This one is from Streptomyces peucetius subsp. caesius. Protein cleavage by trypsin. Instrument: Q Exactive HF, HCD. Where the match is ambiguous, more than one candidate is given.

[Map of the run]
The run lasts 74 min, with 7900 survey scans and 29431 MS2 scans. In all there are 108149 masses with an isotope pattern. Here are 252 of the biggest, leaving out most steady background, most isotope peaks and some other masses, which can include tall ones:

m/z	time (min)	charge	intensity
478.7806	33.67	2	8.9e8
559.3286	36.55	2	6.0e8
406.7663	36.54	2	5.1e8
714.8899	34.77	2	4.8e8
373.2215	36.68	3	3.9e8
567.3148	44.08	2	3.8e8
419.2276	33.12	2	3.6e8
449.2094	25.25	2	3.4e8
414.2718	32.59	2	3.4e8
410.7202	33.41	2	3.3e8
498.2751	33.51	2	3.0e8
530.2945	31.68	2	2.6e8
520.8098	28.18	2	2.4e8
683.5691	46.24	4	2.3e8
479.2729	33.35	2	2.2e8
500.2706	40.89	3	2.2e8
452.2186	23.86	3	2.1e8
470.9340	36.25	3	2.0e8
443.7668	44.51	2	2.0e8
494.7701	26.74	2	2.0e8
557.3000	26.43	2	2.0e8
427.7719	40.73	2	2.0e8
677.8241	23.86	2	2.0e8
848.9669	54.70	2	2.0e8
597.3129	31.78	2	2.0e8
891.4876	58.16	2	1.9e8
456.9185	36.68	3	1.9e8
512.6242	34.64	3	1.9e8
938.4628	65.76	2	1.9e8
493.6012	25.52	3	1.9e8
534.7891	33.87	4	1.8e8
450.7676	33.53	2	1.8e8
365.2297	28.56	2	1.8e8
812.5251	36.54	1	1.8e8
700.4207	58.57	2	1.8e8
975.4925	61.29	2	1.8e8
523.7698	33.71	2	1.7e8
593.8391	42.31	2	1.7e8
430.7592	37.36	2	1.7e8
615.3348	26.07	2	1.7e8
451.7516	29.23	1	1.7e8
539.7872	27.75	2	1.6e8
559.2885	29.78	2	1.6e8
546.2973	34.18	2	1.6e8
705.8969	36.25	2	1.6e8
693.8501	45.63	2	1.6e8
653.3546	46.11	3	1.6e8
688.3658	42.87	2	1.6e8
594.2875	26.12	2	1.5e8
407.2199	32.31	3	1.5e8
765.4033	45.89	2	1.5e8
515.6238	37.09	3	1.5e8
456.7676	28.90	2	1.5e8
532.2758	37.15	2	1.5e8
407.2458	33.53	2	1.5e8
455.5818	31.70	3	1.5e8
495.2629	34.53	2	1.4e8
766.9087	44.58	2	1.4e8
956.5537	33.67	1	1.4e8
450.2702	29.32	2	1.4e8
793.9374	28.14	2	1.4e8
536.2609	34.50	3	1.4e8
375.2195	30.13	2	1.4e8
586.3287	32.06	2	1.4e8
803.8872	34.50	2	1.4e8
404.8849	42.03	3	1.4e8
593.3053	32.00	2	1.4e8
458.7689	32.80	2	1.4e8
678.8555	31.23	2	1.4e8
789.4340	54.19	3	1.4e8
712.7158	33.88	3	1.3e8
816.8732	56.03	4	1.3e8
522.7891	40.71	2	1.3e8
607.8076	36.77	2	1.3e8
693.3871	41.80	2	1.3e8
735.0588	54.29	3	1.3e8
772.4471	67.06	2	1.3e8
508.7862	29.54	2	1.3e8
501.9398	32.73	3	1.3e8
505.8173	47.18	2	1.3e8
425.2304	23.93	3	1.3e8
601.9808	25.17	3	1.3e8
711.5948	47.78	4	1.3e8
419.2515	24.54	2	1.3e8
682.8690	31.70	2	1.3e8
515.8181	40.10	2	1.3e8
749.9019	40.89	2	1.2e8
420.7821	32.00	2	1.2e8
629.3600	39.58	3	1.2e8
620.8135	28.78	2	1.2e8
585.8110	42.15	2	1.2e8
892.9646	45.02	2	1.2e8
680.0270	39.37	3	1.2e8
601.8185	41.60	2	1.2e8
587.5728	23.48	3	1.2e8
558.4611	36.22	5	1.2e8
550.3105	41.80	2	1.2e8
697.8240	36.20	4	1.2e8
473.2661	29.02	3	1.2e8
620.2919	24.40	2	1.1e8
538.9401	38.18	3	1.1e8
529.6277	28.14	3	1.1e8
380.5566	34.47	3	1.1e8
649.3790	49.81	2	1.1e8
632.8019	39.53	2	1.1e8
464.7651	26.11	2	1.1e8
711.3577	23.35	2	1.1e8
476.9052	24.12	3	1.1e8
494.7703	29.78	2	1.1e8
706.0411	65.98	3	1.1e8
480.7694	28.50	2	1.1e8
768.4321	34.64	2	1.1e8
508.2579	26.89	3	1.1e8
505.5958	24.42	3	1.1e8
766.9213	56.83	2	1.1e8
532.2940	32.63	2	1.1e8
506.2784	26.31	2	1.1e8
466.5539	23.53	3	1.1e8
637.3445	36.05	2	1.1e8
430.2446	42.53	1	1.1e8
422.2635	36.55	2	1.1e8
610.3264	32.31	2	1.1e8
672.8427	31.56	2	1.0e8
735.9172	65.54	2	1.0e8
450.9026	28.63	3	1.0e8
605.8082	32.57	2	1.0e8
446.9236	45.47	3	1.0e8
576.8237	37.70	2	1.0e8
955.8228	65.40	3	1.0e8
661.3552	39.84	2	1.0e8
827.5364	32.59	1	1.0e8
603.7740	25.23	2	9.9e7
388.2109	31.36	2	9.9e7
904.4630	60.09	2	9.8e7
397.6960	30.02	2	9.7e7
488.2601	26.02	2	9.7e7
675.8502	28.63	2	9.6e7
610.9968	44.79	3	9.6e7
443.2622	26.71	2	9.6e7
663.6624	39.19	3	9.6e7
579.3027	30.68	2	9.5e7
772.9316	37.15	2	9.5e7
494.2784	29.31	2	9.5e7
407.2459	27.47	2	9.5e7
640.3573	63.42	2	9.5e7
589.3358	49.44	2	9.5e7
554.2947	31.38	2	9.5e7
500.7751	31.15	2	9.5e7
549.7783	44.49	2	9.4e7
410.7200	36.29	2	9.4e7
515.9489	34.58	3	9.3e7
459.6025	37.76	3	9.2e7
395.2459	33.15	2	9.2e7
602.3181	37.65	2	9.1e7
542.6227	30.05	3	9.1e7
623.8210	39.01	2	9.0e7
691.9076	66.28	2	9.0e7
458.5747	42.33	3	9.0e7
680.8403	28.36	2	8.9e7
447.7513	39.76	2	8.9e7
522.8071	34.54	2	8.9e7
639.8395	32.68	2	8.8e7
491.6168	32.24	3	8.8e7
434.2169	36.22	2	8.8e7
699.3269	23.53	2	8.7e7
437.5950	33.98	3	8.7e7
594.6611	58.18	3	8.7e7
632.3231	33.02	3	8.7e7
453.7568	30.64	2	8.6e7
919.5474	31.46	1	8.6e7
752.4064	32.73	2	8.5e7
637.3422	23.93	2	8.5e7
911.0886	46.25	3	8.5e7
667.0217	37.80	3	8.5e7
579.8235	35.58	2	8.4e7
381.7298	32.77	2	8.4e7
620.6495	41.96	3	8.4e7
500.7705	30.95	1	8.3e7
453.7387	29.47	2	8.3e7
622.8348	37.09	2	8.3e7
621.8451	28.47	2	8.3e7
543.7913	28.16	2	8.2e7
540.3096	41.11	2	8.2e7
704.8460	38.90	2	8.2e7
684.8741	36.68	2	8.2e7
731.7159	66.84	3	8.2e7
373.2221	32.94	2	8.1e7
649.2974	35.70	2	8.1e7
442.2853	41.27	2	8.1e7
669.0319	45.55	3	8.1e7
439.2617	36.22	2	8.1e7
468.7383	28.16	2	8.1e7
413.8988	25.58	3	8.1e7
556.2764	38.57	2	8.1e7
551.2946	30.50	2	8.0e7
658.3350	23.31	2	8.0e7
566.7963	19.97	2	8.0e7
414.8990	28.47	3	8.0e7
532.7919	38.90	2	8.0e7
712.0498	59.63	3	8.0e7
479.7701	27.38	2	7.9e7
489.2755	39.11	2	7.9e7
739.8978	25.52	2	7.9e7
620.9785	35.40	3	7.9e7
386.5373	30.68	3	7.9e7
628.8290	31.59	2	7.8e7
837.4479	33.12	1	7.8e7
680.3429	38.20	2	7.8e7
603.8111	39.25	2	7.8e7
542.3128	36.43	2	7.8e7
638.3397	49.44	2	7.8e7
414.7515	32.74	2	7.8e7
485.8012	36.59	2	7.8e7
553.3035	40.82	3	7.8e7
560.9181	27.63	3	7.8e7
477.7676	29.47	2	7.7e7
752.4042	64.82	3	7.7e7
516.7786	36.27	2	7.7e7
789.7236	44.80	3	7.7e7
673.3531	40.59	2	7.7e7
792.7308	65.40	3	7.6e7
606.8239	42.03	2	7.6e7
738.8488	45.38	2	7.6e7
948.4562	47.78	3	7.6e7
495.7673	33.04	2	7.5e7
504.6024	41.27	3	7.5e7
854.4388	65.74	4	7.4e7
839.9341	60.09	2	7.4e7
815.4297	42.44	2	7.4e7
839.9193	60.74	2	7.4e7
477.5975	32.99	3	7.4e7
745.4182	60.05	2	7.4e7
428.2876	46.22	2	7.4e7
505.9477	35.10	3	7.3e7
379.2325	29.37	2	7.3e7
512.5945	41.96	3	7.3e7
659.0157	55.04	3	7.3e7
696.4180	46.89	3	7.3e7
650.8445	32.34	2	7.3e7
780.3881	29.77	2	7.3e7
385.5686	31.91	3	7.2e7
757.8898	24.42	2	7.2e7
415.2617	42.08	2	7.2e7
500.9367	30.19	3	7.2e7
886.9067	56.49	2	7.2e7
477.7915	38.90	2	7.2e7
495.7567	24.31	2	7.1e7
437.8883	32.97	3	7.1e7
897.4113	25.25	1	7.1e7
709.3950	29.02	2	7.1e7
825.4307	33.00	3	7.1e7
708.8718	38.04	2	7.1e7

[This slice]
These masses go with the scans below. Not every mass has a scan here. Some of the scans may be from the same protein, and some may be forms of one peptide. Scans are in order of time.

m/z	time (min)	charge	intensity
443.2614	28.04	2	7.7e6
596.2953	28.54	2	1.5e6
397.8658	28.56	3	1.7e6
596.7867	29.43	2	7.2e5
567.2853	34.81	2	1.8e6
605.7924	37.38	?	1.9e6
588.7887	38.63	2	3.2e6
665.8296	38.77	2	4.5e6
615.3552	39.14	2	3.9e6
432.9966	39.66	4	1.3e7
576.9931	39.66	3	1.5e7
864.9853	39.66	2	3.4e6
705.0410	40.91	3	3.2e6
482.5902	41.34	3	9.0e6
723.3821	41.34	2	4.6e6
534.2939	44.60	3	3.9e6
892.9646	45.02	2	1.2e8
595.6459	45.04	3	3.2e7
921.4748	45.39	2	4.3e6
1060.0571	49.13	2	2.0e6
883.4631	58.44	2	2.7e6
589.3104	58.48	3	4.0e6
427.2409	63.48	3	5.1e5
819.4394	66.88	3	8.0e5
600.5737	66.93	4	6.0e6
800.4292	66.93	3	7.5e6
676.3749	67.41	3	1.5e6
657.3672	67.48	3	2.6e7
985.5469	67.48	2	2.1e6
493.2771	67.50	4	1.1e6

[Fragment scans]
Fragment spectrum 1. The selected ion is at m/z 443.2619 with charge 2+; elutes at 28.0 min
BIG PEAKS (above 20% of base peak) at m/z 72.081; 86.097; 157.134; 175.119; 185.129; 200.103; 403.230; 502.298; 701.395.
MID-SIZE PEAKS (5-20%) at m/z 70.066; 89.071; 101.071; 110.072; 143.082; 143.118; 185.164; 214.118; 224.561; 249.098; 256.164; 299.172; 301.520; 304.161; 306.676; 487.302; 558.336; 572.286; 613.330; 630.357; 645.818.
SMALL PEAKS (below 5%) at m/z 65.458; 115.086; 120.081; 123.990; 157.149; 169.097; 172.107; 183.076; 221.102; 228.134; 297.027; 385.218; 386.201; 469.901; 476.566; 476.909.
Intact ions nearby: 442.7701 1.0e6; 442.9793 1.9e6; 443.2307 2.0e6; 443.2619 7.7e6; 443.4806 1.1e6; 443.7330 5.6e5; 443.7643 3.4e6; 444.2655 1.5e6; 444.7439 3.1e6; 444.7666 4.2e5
Top hit: ALAQVVER (confidence 99%)
What each peak is: 72.081 (imm V) | 86.097 (imm L/I) | 101.071 (imm Q) | 157.134 (a2) | 172.107 (int AQ-CO) | 175.119 (y1) | 185.129 (b2) | 200.103 (int AQ) | 228.134 (int QV) | 256.164 (b3) | 299.172 (int AQV) | 304.161 (y2) | 306.676 (y5-H2O²⁺) | 385.218 (y3-H2O) | 386.201 (y3-NH3) | 403.230 (y3) | 502.298 (y4) | 613.330 (y5-NH3) | 630.357 (y5) | 701.395 (y6)

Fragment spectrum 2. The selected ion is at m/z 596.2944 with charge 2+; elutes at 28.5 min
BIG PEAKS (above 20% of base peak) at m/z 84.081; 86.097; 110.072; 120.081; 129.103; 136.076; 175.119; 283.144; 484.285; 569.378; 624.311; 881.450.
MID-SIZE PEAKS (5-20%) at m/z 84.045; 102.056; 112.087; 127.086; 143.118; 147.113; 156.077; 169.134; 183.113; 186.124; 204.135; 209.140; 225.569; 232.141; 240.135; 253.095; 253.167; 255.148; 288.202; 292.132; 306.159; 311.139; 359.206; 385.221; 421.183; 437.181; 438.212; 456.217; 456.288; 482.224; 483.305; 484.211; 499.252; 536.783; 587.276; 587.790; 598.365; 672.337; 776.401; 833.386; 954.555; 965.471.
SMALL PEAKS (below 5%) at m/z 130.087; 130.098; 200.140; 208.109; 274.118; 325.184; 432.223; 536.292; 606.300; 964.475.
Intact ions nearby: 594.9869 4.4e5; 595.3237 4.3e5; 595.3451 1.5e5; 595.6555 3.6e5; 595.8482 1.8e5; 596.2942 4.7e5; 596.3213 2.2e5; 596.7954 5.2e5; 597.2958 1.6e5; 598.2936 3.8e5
Top hit: YFGSIPAHDGK (confidence 98%)
What each peak is: 84.081 (imm K-NH3) | 86.097 (imm L/I) | 110.072 (imm H) | 120.081 (imm F) | 129.103 (y1-H2O) | 130.087 (y1-NH3) | 136.076 (imm Y) | 147.113 (y1) | 186.124 (y2-H2O) | 204.135 (y2) | 253.095 (int HD) | 283.144 (a2) | 306.159 (int PAH) | 311.139 (b2) | 421.183 (int PAHD) | 432.223 (y9-H2O²⁺) | 437.181 (b4-H2O) | 438.212 (y4-H2O) | 456.217 (y4) | 606.300 (y6-H2O) | 624.311 (y6) | 881.450 (y9)

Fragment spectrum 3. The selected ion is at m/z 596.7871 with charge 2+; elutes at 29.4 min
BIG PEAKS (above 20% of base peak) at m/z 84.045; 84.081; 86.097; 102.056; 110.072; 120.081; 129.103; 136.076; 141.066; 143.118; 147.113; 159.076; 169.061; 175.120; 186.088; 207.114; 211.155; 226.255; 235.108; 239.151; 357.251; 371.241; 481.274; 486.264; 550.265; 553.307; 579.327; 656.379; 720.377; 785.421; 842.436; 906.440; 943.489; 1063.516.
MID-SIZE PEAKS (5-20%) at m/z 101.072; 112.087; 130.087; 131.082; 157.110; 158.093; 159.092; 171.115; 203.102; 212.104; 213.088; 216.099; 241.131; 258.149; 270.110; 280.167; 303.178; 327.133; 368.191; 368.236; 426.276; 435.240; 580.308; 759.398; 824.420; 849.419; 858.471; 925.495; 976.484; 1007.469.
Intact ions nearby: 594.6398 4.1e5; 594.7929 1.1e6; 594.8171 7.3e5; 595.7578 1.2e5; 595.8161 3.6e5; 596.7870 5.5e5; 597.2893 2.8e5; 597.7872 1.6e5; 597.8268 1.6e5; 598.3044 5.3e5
Top hit: ANTGEGLDLM[Oxidation]R (confidence 99%)
What each peak is: 84.045 (imm E-H2O) | 86.097 (imm L/I) | 102.056 (imm E) | 112.087 (imm R-NH3) | 157.110 (y1-H2O) | 158.093 (a2) | 169.061 (b2-NH3) | 175.120 (y1) | 186.088 (b2) | 270.110 (b3-NH3) | 327.133 (b4-NH3) | 371.241 (y3-CH4SO) | 435.240 (y3) | 550.265 (y4) | 656.379 (y6-CH4SO) | 720.377 (y6) | 785.421 (y7-CH4SO) | 842.436 (y8-CH4SO) | 849.419 (y7) | 906.440 (y8) | 943.489 (y9-CH4SO)

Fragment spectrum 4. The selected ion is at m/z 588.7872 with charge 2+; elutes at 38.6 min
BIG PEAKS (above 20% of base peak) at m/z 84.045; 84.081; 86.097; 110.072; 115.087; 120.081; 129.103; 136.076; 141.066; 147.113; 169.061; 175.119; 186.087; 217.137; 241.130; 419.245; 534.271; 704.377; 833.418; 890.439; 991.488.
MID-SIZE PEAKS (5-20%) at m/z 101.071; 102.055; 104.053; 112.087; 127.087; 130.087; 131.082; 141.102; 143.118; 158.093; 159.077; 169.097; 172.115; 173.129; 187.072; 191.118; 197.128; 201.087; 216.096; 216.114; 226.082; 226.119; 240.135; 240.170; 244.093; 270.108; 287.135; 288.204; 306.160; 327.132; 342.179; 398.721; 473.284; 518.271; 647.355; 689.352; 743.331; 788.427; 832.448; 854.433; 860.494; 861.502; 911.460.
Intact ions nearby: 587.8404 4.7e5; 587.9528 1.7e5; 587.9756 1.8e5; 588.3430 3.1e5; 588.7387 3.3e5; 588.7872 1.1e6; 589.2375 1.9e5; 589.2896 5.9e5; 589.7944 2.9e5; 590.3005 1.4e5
Relative to scan 3, this peptide measures about 16.00 Da lighter. The peaks in common include scan 3's b2 and y1. Moved by the same mass: scan 3's y3 to 419.245, y4 to 534.271, y6 to 704.377, y7 to 833.418, y8 to 890.439.
Top hit: ANTGEGLDLMR (confidence 99%)
What each peak is: 84.045 (imm E-H2O) | 86.097 (imm L/I) | 102.055 (imm E) | 104.053 (imm M) | 112.087 (imm R-NH3) | 131.082 (int TG-CO) | 141.066 (int TG-H2O) | 158.093 (a2) | 159.077 (int TG) | 169.061 (b2-NH3) | 175.119 (y1) | 186.087 (b2) | 187.072 (int GE) | 216.096 (int NT) | 226.082 (int GEG-H2O) | 244.093 (int GEG) | 270.108 (b3-NH3) | 287.135 (b3) | 306.160 (y2) | 327.132 (b4-NH3) | 419.245 (y3) | 534.271 (y4) | 647.355 (y5) | 704.377 (y6) | 833.418 (y7) | 890.439 (y8) | 991.488 (y9)

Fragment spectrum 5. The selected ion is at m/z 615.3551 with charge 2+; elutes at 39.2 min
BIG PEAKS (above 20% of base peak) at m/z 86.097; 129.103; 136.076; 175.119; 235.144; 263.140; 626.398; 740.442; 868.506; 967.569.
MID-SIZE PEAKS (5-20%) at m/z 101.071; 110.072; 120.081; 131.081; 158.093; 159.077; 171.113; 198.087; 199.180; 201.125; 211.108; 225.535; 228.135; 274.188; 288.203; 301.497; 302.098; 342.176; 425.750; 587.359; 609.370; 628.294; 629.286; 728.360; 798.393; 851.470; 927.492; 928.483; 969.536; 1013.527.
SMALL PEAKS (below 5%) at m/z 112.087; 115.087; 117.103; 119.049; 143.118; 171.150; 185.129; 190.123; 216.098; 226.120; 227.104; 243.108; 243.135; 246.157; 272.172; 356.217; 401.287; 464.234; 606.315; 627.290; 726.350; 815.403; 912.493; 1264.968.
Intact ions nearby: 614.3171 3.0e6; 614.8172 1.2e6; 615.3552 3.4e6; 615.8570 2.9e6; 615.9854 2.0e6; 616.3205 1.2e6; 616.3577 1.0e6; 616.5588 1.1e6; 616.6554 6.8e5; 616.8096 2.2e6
Top hit: YVVQNPQLLR (confidence 99%)
What each peak is: 86.097 (imm L/I) | 101.071 (imm Q) | 112.087 (imm R-NH3) | 136.076 (imm Y) | 158.093 (y1-NH3) | 175.119 (y1) | 226.120 (int PQ) | 228.135 (int VQ) | 235.144 (a2) | 243.108 (int QN) | 263.140 (b2) | 288.203 (y2) | 342.176 (int VQN) | 401.287 (y3) | 609.370 (y5-NH3) | 626.398 (y5) | 740.442 (y6) | 851.470 (y7-NH3) | 868.506 (y7) | 967.569 (y8)

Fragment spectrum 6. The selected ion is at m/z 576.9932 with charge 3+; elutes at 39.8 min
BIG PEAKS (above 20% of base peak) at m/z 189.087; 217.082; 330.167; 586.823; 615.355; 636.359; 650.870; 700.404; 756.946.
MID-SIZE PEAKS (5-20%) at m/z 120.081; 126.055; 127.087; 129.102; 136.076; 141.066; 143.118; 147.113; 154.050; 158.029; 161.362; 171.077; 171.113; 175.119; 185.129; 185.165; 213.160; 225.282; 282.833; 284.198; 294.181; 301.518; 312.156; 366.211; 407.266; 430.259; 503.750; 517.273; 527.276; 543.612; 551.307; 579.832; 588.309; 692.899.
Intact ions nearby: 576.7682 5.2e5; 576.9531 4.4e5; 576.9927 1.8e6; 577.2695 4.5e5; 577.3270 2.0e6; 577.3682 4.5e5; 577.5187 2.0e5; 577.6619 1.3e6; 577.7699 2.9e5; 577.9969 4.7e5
Top hit: SELVAALADRAEVTRK (confidence 90%)
What each peak is: 129.102 (y1-H2O) | 143.118 (int VA-CO) | 147.113 (y1) | 171.113 (int VA) | 185.129 (int AL) | 185.165 (int LV-CO) | 189.087 (a2) | 213.160 (int LV) | 217.082 (b2) | 284.198 (int LVA) | 312.156 (b3-H2O) | 330.167 (b3) | 430.259 (y7²⁺) | 579.832 (y10²⁺) | 615.355 (y11²⁺) | 650.870 (y12²⁺) | 700.404 (y13²⁺) | 756.946 (y14²⁺)

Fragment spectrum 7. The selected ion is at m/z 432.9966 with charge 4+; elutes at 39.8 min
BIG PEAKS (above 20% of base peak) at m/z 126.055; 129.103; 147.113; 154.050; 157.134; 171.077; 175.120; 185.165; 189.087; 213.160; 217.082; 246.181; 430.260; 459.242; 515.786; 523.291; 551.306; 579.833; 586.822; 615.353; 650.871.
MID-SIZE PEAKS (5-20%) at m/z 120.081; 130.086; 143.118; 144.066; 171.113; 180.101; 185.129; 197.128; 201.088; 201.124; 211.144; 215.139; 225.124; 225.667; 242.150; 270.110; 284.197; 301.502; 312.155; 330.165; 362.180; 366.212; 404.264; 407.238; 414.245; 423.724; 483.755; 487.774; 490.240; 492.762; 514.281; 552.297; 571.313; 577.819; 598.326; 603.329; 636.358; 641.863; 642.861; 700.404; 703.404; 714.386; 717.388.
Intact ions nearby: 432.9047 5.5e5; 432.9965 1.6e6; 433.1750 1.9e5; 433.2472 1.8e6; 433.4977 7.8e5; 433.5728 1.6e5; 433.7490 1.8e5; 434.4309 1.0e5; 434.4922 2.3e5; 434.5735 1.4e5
The same neutral mass as scan 6, at another charge and at about the same time. Shared peaks include scan 6's b2, b3, y1, y7²⁺, y10²⁺, y11²⁺, y12²⁺ and y13²⁺.
Top hit: SELVAALADRAEVTRK (confidence 99%)
What each peak is: 129.103 (y1-H2O) | 130.086 (y1-NH3) | 143.118 (int VA-CO) | 147.113 (y1) | 157.134 (int AL-CO) | 171.113 (int VA) | 185.129 (int AL) | 185.165 (int LV-CO) | 189.087 (a2) | 201.088 (int AE) | 201.124 (int VT) | 213.160 (int LV) | 217.082 (b2) | 242.150 (int VAA) | 284.197 (int LVA) | 312.155 (b3-H2O) | 330.165 (b3) | 404.264 (y3) | 430.260 (y7²⁺) | 487.774 (y8²⁺) | 514.281 (y9-H2O²⁺) | 523.291 (y9²⁺) | 571.313 (b6) | 579.833 (y10²⁺) | 615.353 (y11²⁺) | 641.863 (y12-H2O²⁺) | 650.871 (y12²⁺) | 700.404 (y13²⁺) | 703.404 (y6)

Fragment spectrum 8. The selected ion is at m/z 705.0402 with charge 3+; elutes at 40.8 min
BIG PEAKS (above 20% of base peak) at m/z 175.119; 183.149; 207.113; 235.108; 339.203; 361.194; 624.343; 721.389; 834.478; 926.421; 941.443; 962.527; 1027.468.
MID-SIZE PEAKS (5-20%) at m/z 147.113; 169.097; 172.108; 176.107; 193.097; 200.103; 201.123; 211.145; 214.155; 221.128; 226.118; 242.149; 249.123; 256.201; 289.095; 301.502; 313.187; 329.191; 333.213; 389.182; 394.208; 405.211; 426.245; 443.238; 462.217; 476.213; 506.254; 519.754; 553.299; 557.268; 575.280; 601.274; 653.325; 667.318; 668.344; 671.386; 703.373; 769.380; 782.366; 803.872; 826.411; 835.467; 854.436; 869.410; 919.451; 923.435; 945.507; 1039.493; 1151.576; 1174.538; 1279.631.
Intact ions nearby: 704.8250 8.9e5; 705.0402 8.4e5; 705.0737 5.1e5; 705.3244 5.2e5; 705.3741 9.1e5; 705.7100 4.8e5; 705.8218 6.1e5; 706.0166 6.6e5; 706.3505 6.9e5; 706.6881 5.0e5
Top hit: TARNPQTGDPIQIPAGYSVK (confidence 99%)
What each peak is: 147.113 (y1) | 169.097 (int PA) | 183.149 (int PI-CO) | 211.145 (int PI) | 214.155 (int IQ-CO) | 226.118 (int PQ) | 242.149 (int IQ) | 329.191 (b3) | 333.213 (y3) | 339.203 (int PIQ) | 361.194 (y7²⁺) | 389.182 (int PAGY) | 443.238 (b4) | 462.217 (b9-H2O²⁺) | 476.213 (int PAGYS) | 519.754 (b10²⁺) | 553.299 (y5) | 575.280 (int PAGYSV) | 624.343 (y6) | 668.344 (b6) | 703.373 (y7-H2O) | 721.389 (y7) | 769.380 (b7) | 826.411 (b8) | 834.478 (y8) | 923.435 (b9-H2O) | 941.443 (b9) | 945.507 (y9-NH3) | 962.527 (y9) | 1151.576 (b11) | 1279.631 (b12)
Probably mixed in: YAFTGSEFTTER/2 at m/z 704.82, with 175.119 (y1) | 235.108 (b2) | 405.211 (y3) | 506.254 (y4) | 653.325 (y5) | 782.366 (y6) | 926.421 (y8) | 1027.468 (y9) | 1174.538 (y10)

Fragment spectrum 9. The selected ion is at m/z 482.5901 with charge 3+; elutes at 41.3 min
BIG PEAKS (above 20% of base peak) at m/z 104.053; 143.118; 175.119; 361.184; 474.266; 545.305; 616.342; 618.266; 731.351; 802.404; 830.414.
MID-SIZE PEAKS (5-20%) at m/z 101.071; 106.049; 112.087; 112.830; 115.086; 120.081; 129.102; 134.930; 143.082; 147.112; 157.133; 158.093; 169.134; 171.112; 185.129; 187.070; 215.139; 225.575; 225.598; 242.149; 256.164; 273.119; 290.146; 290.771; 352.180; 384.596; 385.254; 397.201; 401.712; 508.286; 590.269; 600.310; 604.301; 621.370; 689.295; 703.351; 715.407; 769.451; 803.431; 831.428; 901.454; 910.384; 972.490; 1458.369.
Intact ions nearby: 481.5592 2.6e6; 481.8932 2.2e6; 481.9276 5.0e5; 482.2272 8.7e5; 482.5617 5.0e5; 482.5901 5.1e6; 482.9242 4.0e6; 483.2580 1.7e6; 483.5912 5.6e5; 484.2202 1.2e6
Top hit: MNRSELVAALADR (confidence 99%)
What each peak is: 104.053 (imm M) | 112.087 (imm R-NH3) | 115.086 (int AA-CO) | 143.082 (int AA) | 143.118 (int VA-CO) | 157.133 (int AL-CO) | 158.093 (y1-NH3) | 171.112 (int VA) | 175.119 (y1) | 185.129 (int AL) | 187.070 (int AD) | 242.149 (int VAA) | 256.164 (int AAL) | 273.119 (y2-NH3) | 290.146 (y2) | 361.184 (y3) | 474.266 (y4) | 545.305 (y5) | 590.269 (a5) | 616.342 (y6) | 618.266 (b5) | 703.351 (a6) | 715.407 (y7) | 731.351 (b6) | 830.414 (b7) | 901.454 (b8) | 972.490 (b9)

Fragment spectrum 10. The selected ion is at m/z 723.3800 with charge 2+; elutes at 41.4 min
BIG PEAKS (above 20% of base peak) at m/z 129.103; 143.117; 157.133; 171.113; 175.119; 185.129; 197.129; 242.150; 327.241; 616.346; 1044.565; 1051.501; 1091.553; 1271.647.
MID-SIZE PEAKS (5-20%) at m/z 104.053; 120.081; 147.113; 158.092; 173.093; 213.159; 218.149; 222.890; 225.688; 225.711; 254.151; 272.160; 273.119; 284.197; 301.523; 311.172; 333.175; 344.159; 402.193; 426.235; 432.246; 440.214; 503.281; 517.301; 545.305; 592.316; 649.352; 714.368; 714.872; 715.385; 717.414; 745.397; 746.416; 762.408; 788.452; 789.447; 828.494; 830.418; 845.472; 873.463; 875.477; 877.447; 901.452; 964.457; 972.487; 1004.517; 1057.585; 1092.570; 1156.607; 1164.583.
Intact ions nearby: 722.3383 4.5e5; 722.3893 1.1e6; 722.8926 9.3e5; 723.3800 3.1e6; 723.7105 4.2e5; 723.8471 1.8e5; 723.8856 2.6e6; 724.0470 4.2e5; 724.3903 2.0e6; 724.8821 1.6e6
The same neutral mass as scan 9, at another charge and at about the same time. Shared peaks include that scan's b7, b8, b9, y1, y5 and y6.
Top hit: MNRSELVAALADR (confidence 99%)
What each peak is: 104.053 (imm M) | 158.092 (y1-NH3) | 175.119 (y1) | 273.119 (y2-NH3) | 284.197 (int LVA) | 344.159 (y3-NH3) | 402.193 (b3) | 545.305 (y5) | 592.316 (y11-NH3²⁺) | 616.346 (y6) | 649.352 (y12-NH3²⁺) | 714.368 (p-H2O²⁺) | 714.872 (p-NH3²⁺) | 828.494 (y8) | 830.418 (b7) | 873.463 (a8) | 901.452 (b8) | 972.487 (b9) | 1044.565 (y10) | 1156.607 (b11) | 1271.647 (b12)
Probably mixed in: IGAISESATLAVDAK/2 at m/z 723.40, with 147.113 (y1) | 171.113 (b2) | 218.149 (y2) | 242.150 (b3) | 333.175 (y3) | 432.246 (y4) | 503.281 (y5) | 717.414 (y7) | 788.452 (y8) | 1091.553 (y11)

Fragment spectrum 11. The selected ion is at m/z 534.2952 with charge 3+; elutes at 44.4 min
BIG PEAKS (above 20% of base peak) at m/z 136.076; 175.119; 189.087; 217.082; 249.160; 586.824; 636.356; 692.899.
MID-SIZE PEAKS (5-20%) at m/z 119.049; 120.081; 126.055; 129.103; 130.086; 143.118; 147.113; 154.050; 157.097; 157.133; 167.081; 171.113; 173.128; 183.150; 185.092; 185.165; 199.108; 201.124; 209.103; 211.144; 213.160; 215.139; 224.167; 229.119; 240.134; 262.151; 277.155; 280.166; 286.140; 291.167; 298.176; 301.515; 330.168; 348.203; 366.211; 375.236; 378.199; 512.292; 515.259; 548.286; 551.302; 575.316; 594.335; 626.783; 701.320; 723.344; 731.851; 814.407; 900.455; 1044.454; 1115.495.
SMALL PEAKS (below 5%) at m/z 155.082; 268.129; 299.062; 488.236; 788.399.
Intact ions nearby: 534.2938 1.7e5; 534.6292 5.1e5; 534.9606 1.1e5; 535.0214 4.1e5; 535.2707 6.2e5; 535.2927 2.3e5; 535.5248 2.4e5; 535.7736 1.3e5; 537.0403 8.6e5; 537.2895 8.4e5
Relative to scan 7, this peptide measures about 128.09 Da lighter. The peaks in common include that scan's b2 and b3. Moved by the same mass, divided by the ion's charge: that scan's y6 to 575.316 (y5 here), y7²⁺ to 366.211 (y6²⁺ here), y11²⁺ to 551.302 (y10²⁺ here), y12²⁺ to 586.824 (y11²⁺ here), y13²⁺ to 636.356 (y12²⁺ here).
Top hit: SELVAALADRAEVTR (confidence 99%)
What each peak is: 175.119 (y1) | 189.087 (a2) | 217.082 (b2) | 330.168 (b3) | 366.211 (y6²⁺) | 375.236 (y3) | 551.302 (y10²⁺) | 575.316 (y5) | 586.824 (y11²⁺) | 636.356 (y12²⁺) | 692.899 (y13²⁺) | 900.455 (y8-NH3)
Probably mixed in: YLTPSLPLHADDLGEHSGSK/4 at m/z 535.02, with 147.113 (y1) | 277.155 (b2) | 291.167 (y3) | 378.199 (y4) | 515.259 (y5) | 701.320 (y7) | 814.407 (y8) | 1044.454 (y10) | 1115.495 (y11)

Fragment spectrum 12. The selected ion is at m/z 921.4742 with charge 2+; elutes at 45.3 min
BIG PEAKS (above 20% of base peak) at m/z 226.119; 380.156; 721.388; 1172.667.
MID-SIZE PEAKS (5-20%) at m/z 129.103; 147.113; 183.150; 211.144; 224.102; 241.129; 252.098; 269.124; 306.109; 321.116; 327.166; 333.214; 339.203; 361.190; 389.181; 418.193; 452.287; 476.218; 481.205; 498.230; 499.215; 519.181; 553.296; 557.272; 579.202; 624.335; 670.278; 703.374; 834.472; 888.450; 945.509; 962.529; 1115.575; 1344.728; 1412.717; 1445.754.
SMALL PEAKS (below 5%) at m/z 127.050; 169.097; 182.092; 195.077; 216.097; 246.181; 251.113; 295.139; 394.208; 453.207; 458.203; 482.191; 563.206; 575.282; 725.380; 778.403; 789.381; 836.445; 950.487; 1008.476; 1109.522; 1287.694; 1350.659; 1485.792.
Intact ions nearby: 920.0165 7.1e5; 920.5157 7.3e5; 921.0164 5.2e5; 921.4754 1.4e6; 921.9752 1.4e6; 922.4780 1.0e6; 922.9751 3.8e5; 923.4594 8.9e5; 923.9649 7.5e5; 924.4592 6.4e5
Relative to scan 8, this peptide measures about 271.16 Da lighter. Shared peaks include that scan's y1, y3, y5, y6, y7, y8 and y9. Shifted by that mass: scan 8's b9 to 670.278 (b6 here), b12 to 1008.476 (b9 here).
Top hit: [Carbamidomethyl]-NPQTGDPIQIPAGYSVK (confidence 55%); or something else (confidence 45%)
What each peak is: 129.103 (y1-H2O) | 147.113 (y1) | 169.097 (int PA) | 183.150 (int PI-CO) | 211.144 (int PI) | 226.119 (int PQ) | 241.129 (a2) | 246.181 (y2) | 251.113 (b2-H2O) | 252.098 (b2-NH3) | 269.124 (b2) | 327.166 (int PQT) | 333.214 (y3) | 339.203 (int PIQ) | 380.156 (b3-NH3) | 389.181 (int PAGY) | 452.287 (int PIQI) | 476.218 (int PAGYS) | 481.205 (b4-NH3) | 498.230 (b4) | 499.215 (int PQTGD) | 553.296 (y5) | 575.282 (int PAGYSV) | 624.335 (y6) | 670.278 (b6) | 703.374 (y7-H2O) | 721.388 (y7) | 778.403 (y15-H2O²⁺) | 834.472 (y8) | 945.509 (y9-NH3) | 962.529 (y9) | 1008.476 (b9) | 1172.667 (y11) | 1287.694 (y12) | 1445.754 (y14)

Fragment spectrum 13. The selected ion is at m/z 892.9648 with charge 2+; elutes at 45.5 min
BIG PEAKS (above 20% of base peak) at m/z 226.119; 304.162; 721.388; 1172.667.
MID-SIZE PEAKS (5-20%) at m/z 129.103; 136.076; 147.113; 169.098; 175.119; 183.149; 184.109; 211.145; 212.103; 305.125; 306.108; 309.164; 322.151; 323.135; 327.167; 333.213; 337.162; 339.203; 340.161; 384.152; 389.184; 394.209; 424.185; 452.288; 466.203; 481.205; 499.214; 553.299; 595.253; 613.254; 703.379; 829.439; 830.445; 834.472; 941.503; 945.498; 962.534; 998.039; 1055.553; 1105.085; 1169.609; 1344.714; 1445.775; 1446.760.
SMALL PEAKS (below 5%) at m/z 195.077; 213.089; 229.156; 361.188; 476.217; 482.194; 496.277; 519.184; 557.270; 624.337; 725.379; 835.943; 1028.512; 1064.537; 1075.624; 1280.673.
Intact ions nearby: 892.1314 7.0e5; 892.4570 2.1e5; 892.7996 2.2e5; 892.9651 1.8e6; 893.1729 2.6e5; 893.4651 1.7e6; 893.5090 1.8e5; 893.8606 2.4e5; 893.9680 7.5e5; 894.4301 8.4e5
Relative to scan 8, the neutral mass is about 328.18 Da lighter. Shared peaks include that scan's y1, y3, y5, y6, y7, y8 and y9. Shifted by that mass: scan 8's b6 to 340.161 (b3 here), b9 to 613.254 (b6 here).
Top hit: NPQTGDPIQIPAGYSVK (confidence 99%)
What each peak is: 129.103 (y1-H2O) | 136.076 (imm Y) | 147.113 (y1) | 169.098 (int PA) | 183.149 (int PI-CO) | 184.109 (a2) | 195.077 (b2-NH3) | 211.145 (int PI) | 212.103 (b2) | 213.089 (int DP) | 226.119 (int PQ) | 229.156 (y2-NH3) | 322.151 (b3-H2O) | 323.135 (b3-NH3) | 327.167 (int PQT) | 333.213 (y3) | 339.203 (int PIQ) | 340.161 (b3) | 389.184 (int PAGY) | 424.185 (b4-NH3) | 452.288 (int PIQI) | 476.217 (int PAGYS) | 481.205 (b5-NH3) | 496.277 (y4) | 499.214 (int PQTGD) | 553.299 (y5) | 595.253 (b6-H2O) | 613.254 (b6) | 624.337 (y6) | 703.379 (y7-H2O) | 721.388 (y7) | 834.472 (y8) | 835.943 (y16²⁺) | 945.498 (y9-NH3) | 962.534 (y9) | 1064.537 (b10) | 1075.624 (y10) | 1172.667 (y11) | 1344.714 (y13) | 1445.775 (y14)

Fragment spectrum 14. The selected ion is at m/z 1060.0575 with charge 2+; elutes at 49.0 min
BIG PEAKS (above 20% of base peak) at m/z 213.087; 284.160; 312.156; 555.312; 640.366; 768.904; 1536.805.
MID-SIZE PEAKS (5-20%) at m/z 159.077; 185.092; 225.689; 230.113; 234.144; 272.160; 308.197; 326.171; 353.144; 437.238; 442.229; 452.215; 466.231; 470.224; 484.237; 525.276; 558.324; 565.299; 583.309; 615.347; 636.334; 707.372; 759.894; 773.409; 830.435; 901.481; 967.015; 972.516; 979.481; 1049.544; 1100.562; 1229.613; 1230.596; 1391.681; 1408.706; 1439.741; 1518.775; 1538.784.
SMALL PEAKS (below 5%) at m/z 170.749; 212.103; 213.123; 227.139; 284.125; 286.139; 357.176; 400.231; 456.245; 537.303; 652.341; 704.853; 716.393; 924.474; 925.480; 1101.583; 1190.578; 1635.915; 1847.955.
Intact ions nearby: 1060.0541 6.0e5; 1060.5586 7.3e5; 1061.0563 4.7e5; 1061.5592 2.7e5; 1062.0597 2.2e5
Top hit: SALPDVPPIEQAAGGTGPNLSK (confidence 99%)
What each peak is: 159.077 (b2) | 185.092 (int PD-CO) | 212.103 (int PN) | 213.087 (int PD) | 234.144 (y2) | 272.160 (b3) | 308.197 (int PPI) | 312.156 (int PDV) | 326.171 (int LPD) | 437.238 (int PPIE) | 442.229 (int IEQA) | 456.245 (a5) | 466.231 (b5-H2O) | 484.237 (b5) | 555.312 (a6) | 558.324 (y5) | 565.299 (b6-H2O) | 583.309 (b6) | 615.347 (y6) | 636.334 (int PPIEQA) | 716.393 (y7) | 759.894 (y16-H2O²⁺) | 768.904 (y16²⁺) | 773.409 (y8) | 830.435 (y9) | 901.481 (y10) | 924.474 (y19²⁺) | 972.516 (y11) | 1100.562 (y12) | 1229.613 (y13) | 1439.741 (y15) | 1518.775 (y16-H2O) | 1536.805 (y16) | 1847.955 (y19)

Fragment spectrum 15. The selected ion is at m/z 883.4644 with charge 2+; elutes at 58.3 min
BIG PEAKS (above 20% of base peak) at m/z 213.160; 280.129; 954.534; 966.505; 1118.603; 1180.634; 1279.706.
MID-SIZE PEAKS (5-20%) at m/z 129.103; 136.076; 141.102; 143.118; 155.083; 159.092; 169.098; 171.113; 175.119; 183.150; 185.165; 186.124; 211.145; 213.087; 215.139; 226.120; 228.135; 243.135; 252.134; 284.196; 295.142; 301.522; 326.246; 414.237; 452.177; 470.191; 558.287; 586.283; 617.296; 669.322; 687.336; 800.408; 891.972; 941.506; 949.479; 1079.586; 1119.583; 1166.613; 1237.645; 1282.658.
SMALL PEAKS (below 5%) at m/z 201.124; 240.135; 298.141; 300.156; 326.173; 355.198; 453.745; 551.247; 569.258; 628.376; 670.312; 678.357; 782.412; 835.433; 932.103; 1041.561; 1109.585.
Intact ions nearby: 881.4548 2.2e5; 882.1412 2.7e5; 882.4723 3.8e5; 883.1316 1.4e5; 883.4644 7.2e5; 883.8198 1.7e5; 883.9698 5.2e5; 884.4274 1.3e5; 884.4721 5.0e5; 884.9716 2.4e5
Top hit: GDEK[Carbamidomethyl]VTIPGFLTFER (confidence 15%); or [Carbamidomethyl]-GDEKVTIPGFLTFER (confidence 15%); or something else (confidence 70%)
Same sequence; the site is what is uncertain.
What each peak is for the leading candidate: 175.119 (y1) | 414.237 (int EK[Carbamidomethyl]V) | 470.191 (b4-NH3) | 558.287 (a5) | 569.258 (b5-NH3) | 586.283 (b5) | 669.322 (b6-H2O) | 670.312 (b6-NH3) | 687.336 (b6) | 782.412 (b7-H2O) | 800.408 (b7) | 949.479 (y8-NH3) | 966.505 (y8) | 1079.586 (y9) | 1180.634 (y10) | 1279.706 (y11)

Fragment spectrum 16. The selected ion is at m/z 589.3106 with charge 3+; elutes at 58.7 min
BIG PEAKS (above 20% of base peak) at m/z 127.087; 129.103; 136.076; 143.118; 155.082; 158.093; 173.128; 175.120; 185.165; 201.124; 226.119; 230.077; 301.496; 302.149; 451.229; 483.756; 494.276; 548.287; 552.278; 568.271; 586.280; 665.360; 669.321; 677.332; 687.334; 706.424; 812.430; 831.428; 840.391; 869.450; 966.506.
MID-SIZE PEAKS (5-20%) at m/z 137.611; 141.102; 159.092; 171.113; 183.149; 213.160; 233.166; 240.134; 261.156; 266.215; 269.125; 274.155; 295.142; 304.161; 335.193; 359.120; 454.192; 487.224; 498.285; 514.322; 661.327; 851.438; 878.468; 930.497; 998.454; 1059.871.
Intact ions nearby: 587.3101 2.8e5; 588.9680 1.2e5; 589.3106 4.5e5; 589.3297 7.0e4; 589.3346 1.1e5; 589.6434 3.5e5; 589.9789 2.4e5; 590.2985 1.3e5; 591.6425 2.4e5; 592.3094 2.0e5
Top hit: [Carbamidomethyl]-GDEKVTIPGFLTFER (confidence 75%); or something else (confidence 25%)
What each peak is: 127.087 (int PG-CO) | 155.082 (int PG) | 158.093 (y1-NH3) | 173.128 (int VT-CO) | 175.120 (y1) | 201.124 (int VT) | 226.119 (y3²⁺) | 230.077 (b2) | 302.149 (int PGF) | 304.161 (y2) | 359.120 (b3) | 451.229 (y3) | 483.756 (y8²⁺) | 552.278 (y4) | 568.271 (b5-H2O) | 586.280 (b5) | 665.360 (y5) | 669.321 (b6-H2O) | 687.334 (b6) | 812.430 (y6) | 851.438 (y7-H2O) | 869.450 (y7) | 966.506 (y8)

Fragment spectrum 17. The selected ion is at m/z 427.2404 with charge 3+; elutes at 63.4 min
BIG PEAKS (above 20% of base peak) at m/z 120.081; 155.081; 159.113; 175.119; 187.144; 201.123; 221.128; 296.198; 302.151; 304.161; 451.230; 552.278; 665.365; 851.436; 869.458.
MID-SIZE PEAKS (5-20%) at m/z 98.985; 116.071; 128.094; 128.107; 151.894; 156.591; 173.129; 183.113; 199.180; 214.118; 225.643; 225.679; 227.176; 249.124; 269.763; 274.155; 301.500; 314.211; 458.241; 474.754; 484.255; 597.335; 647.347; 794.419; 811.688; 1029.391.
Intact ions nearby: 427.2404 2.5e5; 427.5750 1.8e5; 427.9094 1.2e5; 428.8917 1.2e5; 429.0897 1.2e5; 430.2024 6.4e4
Top hit: VTIPGFLTFER (confidence 99%)
What each peak is: 120.081 (imm F) | 155.081 (int PG) | 173.129 (a2) | 175.119 (y1) | 183.113 (b2-H2O) | 201.123 (b2) | 221.128 (int TF-CO) | 249.124 (int TF) | 296.198 (b3-H2O) | 302.151 (int PGF) | 304.161 (y2) | 314.211 (b3) | 451.230 (y3) | 474.754 (y8-H2O²⁺) | 552.278 (y4) | 597.335 (b6-H2O) | 647.347 (y5-H2O) | 665.365 (y5) | 794.419 (y6-H2O) | 851.436 (y7-H2O) | 869.458 (y7)

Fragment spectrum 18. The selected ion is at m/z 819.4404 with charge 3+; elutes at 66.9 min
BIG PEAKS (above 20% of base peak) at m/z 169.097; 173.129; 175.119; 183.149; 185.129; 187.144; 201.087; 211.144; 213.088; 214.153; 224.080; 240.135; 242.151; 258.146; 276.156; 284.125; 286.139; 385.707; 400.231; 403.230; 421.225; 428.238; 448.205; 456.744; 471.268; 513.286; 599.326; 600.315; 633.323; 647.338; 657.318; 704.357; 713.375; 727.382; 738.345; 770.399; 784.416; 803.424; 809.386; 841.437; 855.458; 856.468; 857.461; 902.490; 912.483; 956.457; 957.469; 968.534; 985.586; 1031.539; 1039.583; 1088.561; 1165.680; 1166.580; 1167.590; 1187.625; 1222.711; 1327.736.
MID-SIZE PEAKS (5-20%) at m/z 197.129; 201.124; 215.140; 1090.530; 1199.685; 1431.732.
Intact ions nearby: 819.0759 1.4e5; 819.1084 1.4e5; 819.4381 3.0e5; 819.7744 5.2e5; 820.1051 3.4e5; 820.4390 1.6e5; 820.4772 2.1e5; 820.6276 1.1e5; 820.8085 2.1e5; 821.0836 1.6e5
Top hit: not identified

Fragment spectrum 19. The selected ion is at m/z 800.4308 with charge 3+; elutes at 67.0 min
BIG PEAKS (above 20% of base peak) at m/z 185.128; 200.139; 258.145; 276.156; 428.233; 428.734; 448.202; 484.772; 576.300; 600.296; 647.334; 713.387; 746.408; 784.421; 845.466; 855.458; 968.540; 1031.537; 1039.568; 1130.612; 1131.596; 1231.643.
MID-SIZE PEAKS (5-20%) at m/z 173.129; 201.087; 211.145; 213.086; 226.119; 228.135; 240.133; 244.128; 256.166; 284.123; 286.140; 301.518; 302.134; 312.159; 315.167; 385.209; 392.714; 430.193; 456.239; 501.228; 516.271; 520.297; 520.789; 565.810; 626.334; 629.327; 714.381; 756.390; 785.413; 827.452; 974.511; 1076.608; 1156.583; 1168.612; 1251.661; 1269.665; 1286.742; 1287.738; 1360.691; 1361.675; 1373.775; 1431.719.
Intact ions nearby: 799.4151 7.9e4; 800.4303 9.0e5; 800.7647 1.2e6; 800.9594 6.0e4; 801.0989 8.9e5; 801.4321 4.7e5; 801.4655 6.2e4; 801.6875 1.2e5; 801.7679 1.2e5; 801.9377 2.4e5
Top hit: KDADAVLAALAETVGEVVAKGDEK (confidence 99%)
What each peak is: 185.128 (int LA) | 200.139 (int AK) | 201.087 (int AE) | 226.119 (b2-H2O) | 244.128 (b2) | 256.166 (int LAA) | 258.145 (y2-H2O) | 276.156 (y2) | 284.123 (int AET-H2O) | 286.140 (int DAV) | 302.134 (int AET) | 315.167 (b3) | 385.209 (int ALAE) | 392.714 (b8²⁺) | 428.233 (b9²⁺) | 428.734 (b9²⁺ iso1) | 430.193 (b4) | 448.202 (y4) | 484.772 (b10²⁺) | 501.228 (b5) | 516.271 (y10²⁺) | 520.297 (b11²⁺) | 565.810 (y11²⁺) | 576.300 (y5) | 600.296 (b6) | 626.334 (b13-H2O²⁺) | 629.327 (y6-H2O) | 647.334 (y6) | 713.387 (b7) | 746.408 (y7) | 784.421 (b8) | 827.452 (b17²⁺) | 845.466 (y8) | 855.458 (b9) | 968.540 (b10) | 974.511 (y9) | 1031.537 (y10) | 1039.568 (b11) | 1130.612 (y11) | 1168.612 (b12) | 1231.643 (y12) | 1251.661 (b13-H2O) | 1269.665 (b13) | 1360.691 (y13) | 1431.719 (y14)

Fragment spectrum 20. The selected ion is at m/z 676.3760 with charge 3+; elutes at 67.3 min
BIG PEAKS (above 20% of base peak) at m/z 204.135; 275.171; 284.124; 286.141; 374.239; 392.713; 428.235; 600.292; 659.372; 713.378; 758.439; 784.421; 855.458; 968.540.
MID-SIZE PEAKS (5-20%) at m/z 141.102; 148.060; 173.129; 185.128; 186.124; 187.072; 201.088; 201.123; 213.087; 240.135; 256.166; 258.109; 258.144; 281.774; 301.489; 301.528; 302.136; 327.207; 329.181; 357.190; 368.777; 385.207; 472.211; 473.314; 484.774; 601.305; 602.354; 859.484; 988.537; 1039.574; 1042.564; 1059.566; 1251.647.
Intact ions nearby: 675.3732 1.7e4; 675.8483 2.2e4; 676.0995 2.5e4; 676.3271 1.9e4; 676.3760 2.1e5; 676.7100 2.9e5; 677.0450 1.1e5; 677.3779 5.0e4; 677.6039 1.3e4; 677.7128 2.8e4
Top hit: unknown

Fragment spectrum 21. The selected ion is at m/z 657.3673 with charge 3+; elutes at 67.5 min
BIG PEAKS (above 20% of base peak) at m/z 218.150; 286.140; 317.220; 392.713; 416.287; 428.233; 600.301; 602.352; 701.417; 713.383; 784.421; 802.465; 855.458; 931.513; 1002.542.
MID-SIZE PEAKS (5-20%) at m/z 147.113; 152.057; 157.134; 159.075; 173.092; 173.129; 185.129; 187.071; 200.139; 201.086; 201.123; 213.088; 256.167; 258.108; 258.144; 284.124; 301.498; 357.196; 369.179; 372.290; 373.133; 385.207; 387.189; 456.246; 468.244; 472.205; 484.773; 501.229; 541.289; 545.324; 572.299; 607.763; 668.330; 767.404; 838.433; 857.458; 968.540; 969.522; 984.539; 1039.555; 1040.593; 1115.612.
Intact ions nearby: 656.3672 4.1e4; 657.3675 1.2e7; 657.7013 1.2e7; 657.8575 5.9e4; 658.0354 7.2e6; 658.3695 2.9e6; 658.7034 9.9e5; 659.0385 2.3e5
Compared with scan 19, the neutral mass is about 429.19 Da lighter. The peaks in common include that scan's b6, b7, b8, b8²⁺, b9, b9²⁺, b10 and b10²⁺. Shifted by that mass: that scan's y5 to 147.113 (y1 here), y6 to 218.150 (y2 here), y7 to 317.220 (y3 here), y9 to 545.324 (y5 here), y10 to 602.352 (y6 here).
Top hit: KDADAVLAALAETVGEVVAK (confidence 99%)
What each peak is: 147.113 (y1) | 157.134 (int LA-CO) | 159.075 (int DA-CO) | 173.092 (int AE-CO) | 185.129 (int LA) | 187.071 (int DA) | 200.139 (y2-H2O) | 201.086 (int AE) | 201.123 (y2-NH3) | 218.150 (y2) | 256.167 (int LAA) | 258.108 (int ADA) | 258.144 (int TVG) | 286.140 (int DAV) | 317.220 (y3) | 357.196 (b7²⁺) | 373.133 (int DADA) | 385.207 (int ALAE) | 387.189 (int ETVG) | 392.713 (b8²⁺) | 416.287 (y4) | 428.233 (b9²⁺) | 484.773 (b10²⁺) | 501.229 (b5) | 545.324 (y5) | 600.301 (b6) | 602.352 (y6) | 701.417 (y7) | 713.383 (b7) | 767.404 (b8-NH3) | 784.421 (b8) | 802.465 (y8) | 838.433 (b9-NH3) | 855.458 (b9) | 931.513 (y9) | 968.540 (b10) | 984.539 (y10-H2O) | 1002.542 (y10)

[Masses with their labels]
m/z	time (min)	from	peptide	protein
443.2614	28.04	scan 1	ALAQVVER	-
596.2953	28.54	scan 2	YFGSIPAHDGK	-
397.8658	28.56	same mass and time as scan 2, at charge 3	YFGSIPAHDGK	-
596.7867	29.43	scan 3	ANTGEGLDLM[Oxidation]R	AIM24 family protein (A0ABY6IEC9)
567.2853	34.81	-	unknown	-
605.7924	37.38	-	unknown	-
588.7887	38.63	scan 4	ANTGEGLDLMR	AIM24 family protein (A0ABY6IEC9)
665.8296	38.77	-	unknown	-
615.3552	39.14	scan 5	YVVQNPQLLR	AIM24 family protein (A0ABY6IEC9)
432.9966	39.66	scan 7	SELVAALADRAEVTRK	HU family DNA-binding protein (A0ABY6I5X0)
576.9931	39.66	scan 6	SELVAALADRAEVTRK	HU family DNA-binding protein (A0ABY6I5X0)
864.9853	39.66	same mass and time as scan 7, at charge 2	SELVAALADRAEVTRK	HU family DNA-binding protein (A0ABY6I5X0)
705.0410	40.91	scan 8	TARNPQTGDPIQIPAGYSVK	HU family DNA-binding protein (A0ABY6I5X0)
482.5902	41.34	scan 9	MNRSELVAALADR	HU family DNA-binding protein (A0ABY6I5X0)
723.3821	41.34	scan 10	MNRSELVAALADR	HU family DNA-binding protein (A0ABY6I5X0)
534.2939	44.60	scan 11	SELVAALADRAEVTR	HU family DNA-binding protein (A0ABY6I5X0)
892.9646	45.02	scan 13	NPQTGDPIQIPAGYSVK	HU family DNA-binding protein (A0ABY6I5X0)
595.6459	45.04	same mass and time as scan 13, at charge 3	NPQTGDPIQIPAGYSVK	HU family DNA-binding protein (A0ABY6I5X0)
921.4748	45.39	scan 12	[Carbamidomethyl]-NPQTGDPIQIPAGYSVK (uncertain)	HU family DNA-binding protein (A0ABY6I5X0), if the peptide is right
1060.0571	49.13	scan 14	SALPDVPPIEQAAGGTGPNLSK	-
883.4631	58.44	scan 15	GDEK[Carbamidomethyl]VTIPGFLTFER (only a guess)	HU family DNA-binding protein (A0ABY6I5X0), if the peptide is right
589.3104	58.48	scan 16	[Carbamidomethyl]-GDEKVTIPGFLTFER (uncertain)	HU family DNA-binding protein (A0ABY6I5X0), if the peptide is right
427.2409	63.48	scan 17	VTIPGFLTFER	HU family DNA-binding protein (A0ABY6I5X0)
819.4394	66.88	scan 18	unknown	-
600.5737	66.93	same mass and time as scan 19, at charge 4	KDADAVLAALAETVGEVVAKGDEK	HU family DNA-binding protein (A0ABY6I5X0)
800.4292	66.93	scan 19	KDADAVLAALAETVGEVVAKGDEK	HU family DNA-binding protein (A0ABY6I5X0)
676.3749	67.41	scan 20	unknown	-
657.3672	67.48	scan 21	KDADAVLAALAETVGEVVAK	HU family DNA-binding protein (A0ABY6I5X0)
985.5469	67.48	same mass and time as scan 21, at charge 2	KDADAVLAALAETVGEVVAK	HU family DNA-binding protein (A0ABY6I5X0)
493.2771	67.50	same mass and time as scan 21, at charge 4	KDADAVLAALAETVGEVVAK	HU family DNA-binding protein (A0ABY6I5X0)

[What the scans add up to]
- Scans 3, 4 and 5: 2 peptides of AIM24 family protein (OGH68_24300, A0ABY6IEC9). These scans cover residues 17-26 and 65-75 of its 251 residues.
- Scans 6, 7, 8, 9, 10, 11, 13, 17, 19 and 21: 8 peptides of HU family DNA-binding protein (OGH68_13450, A0ABY6I5X0). These scans cover residues 1-53 and 60-79 of its 93 residues. Scans 12, 15 and 16 may belong here too.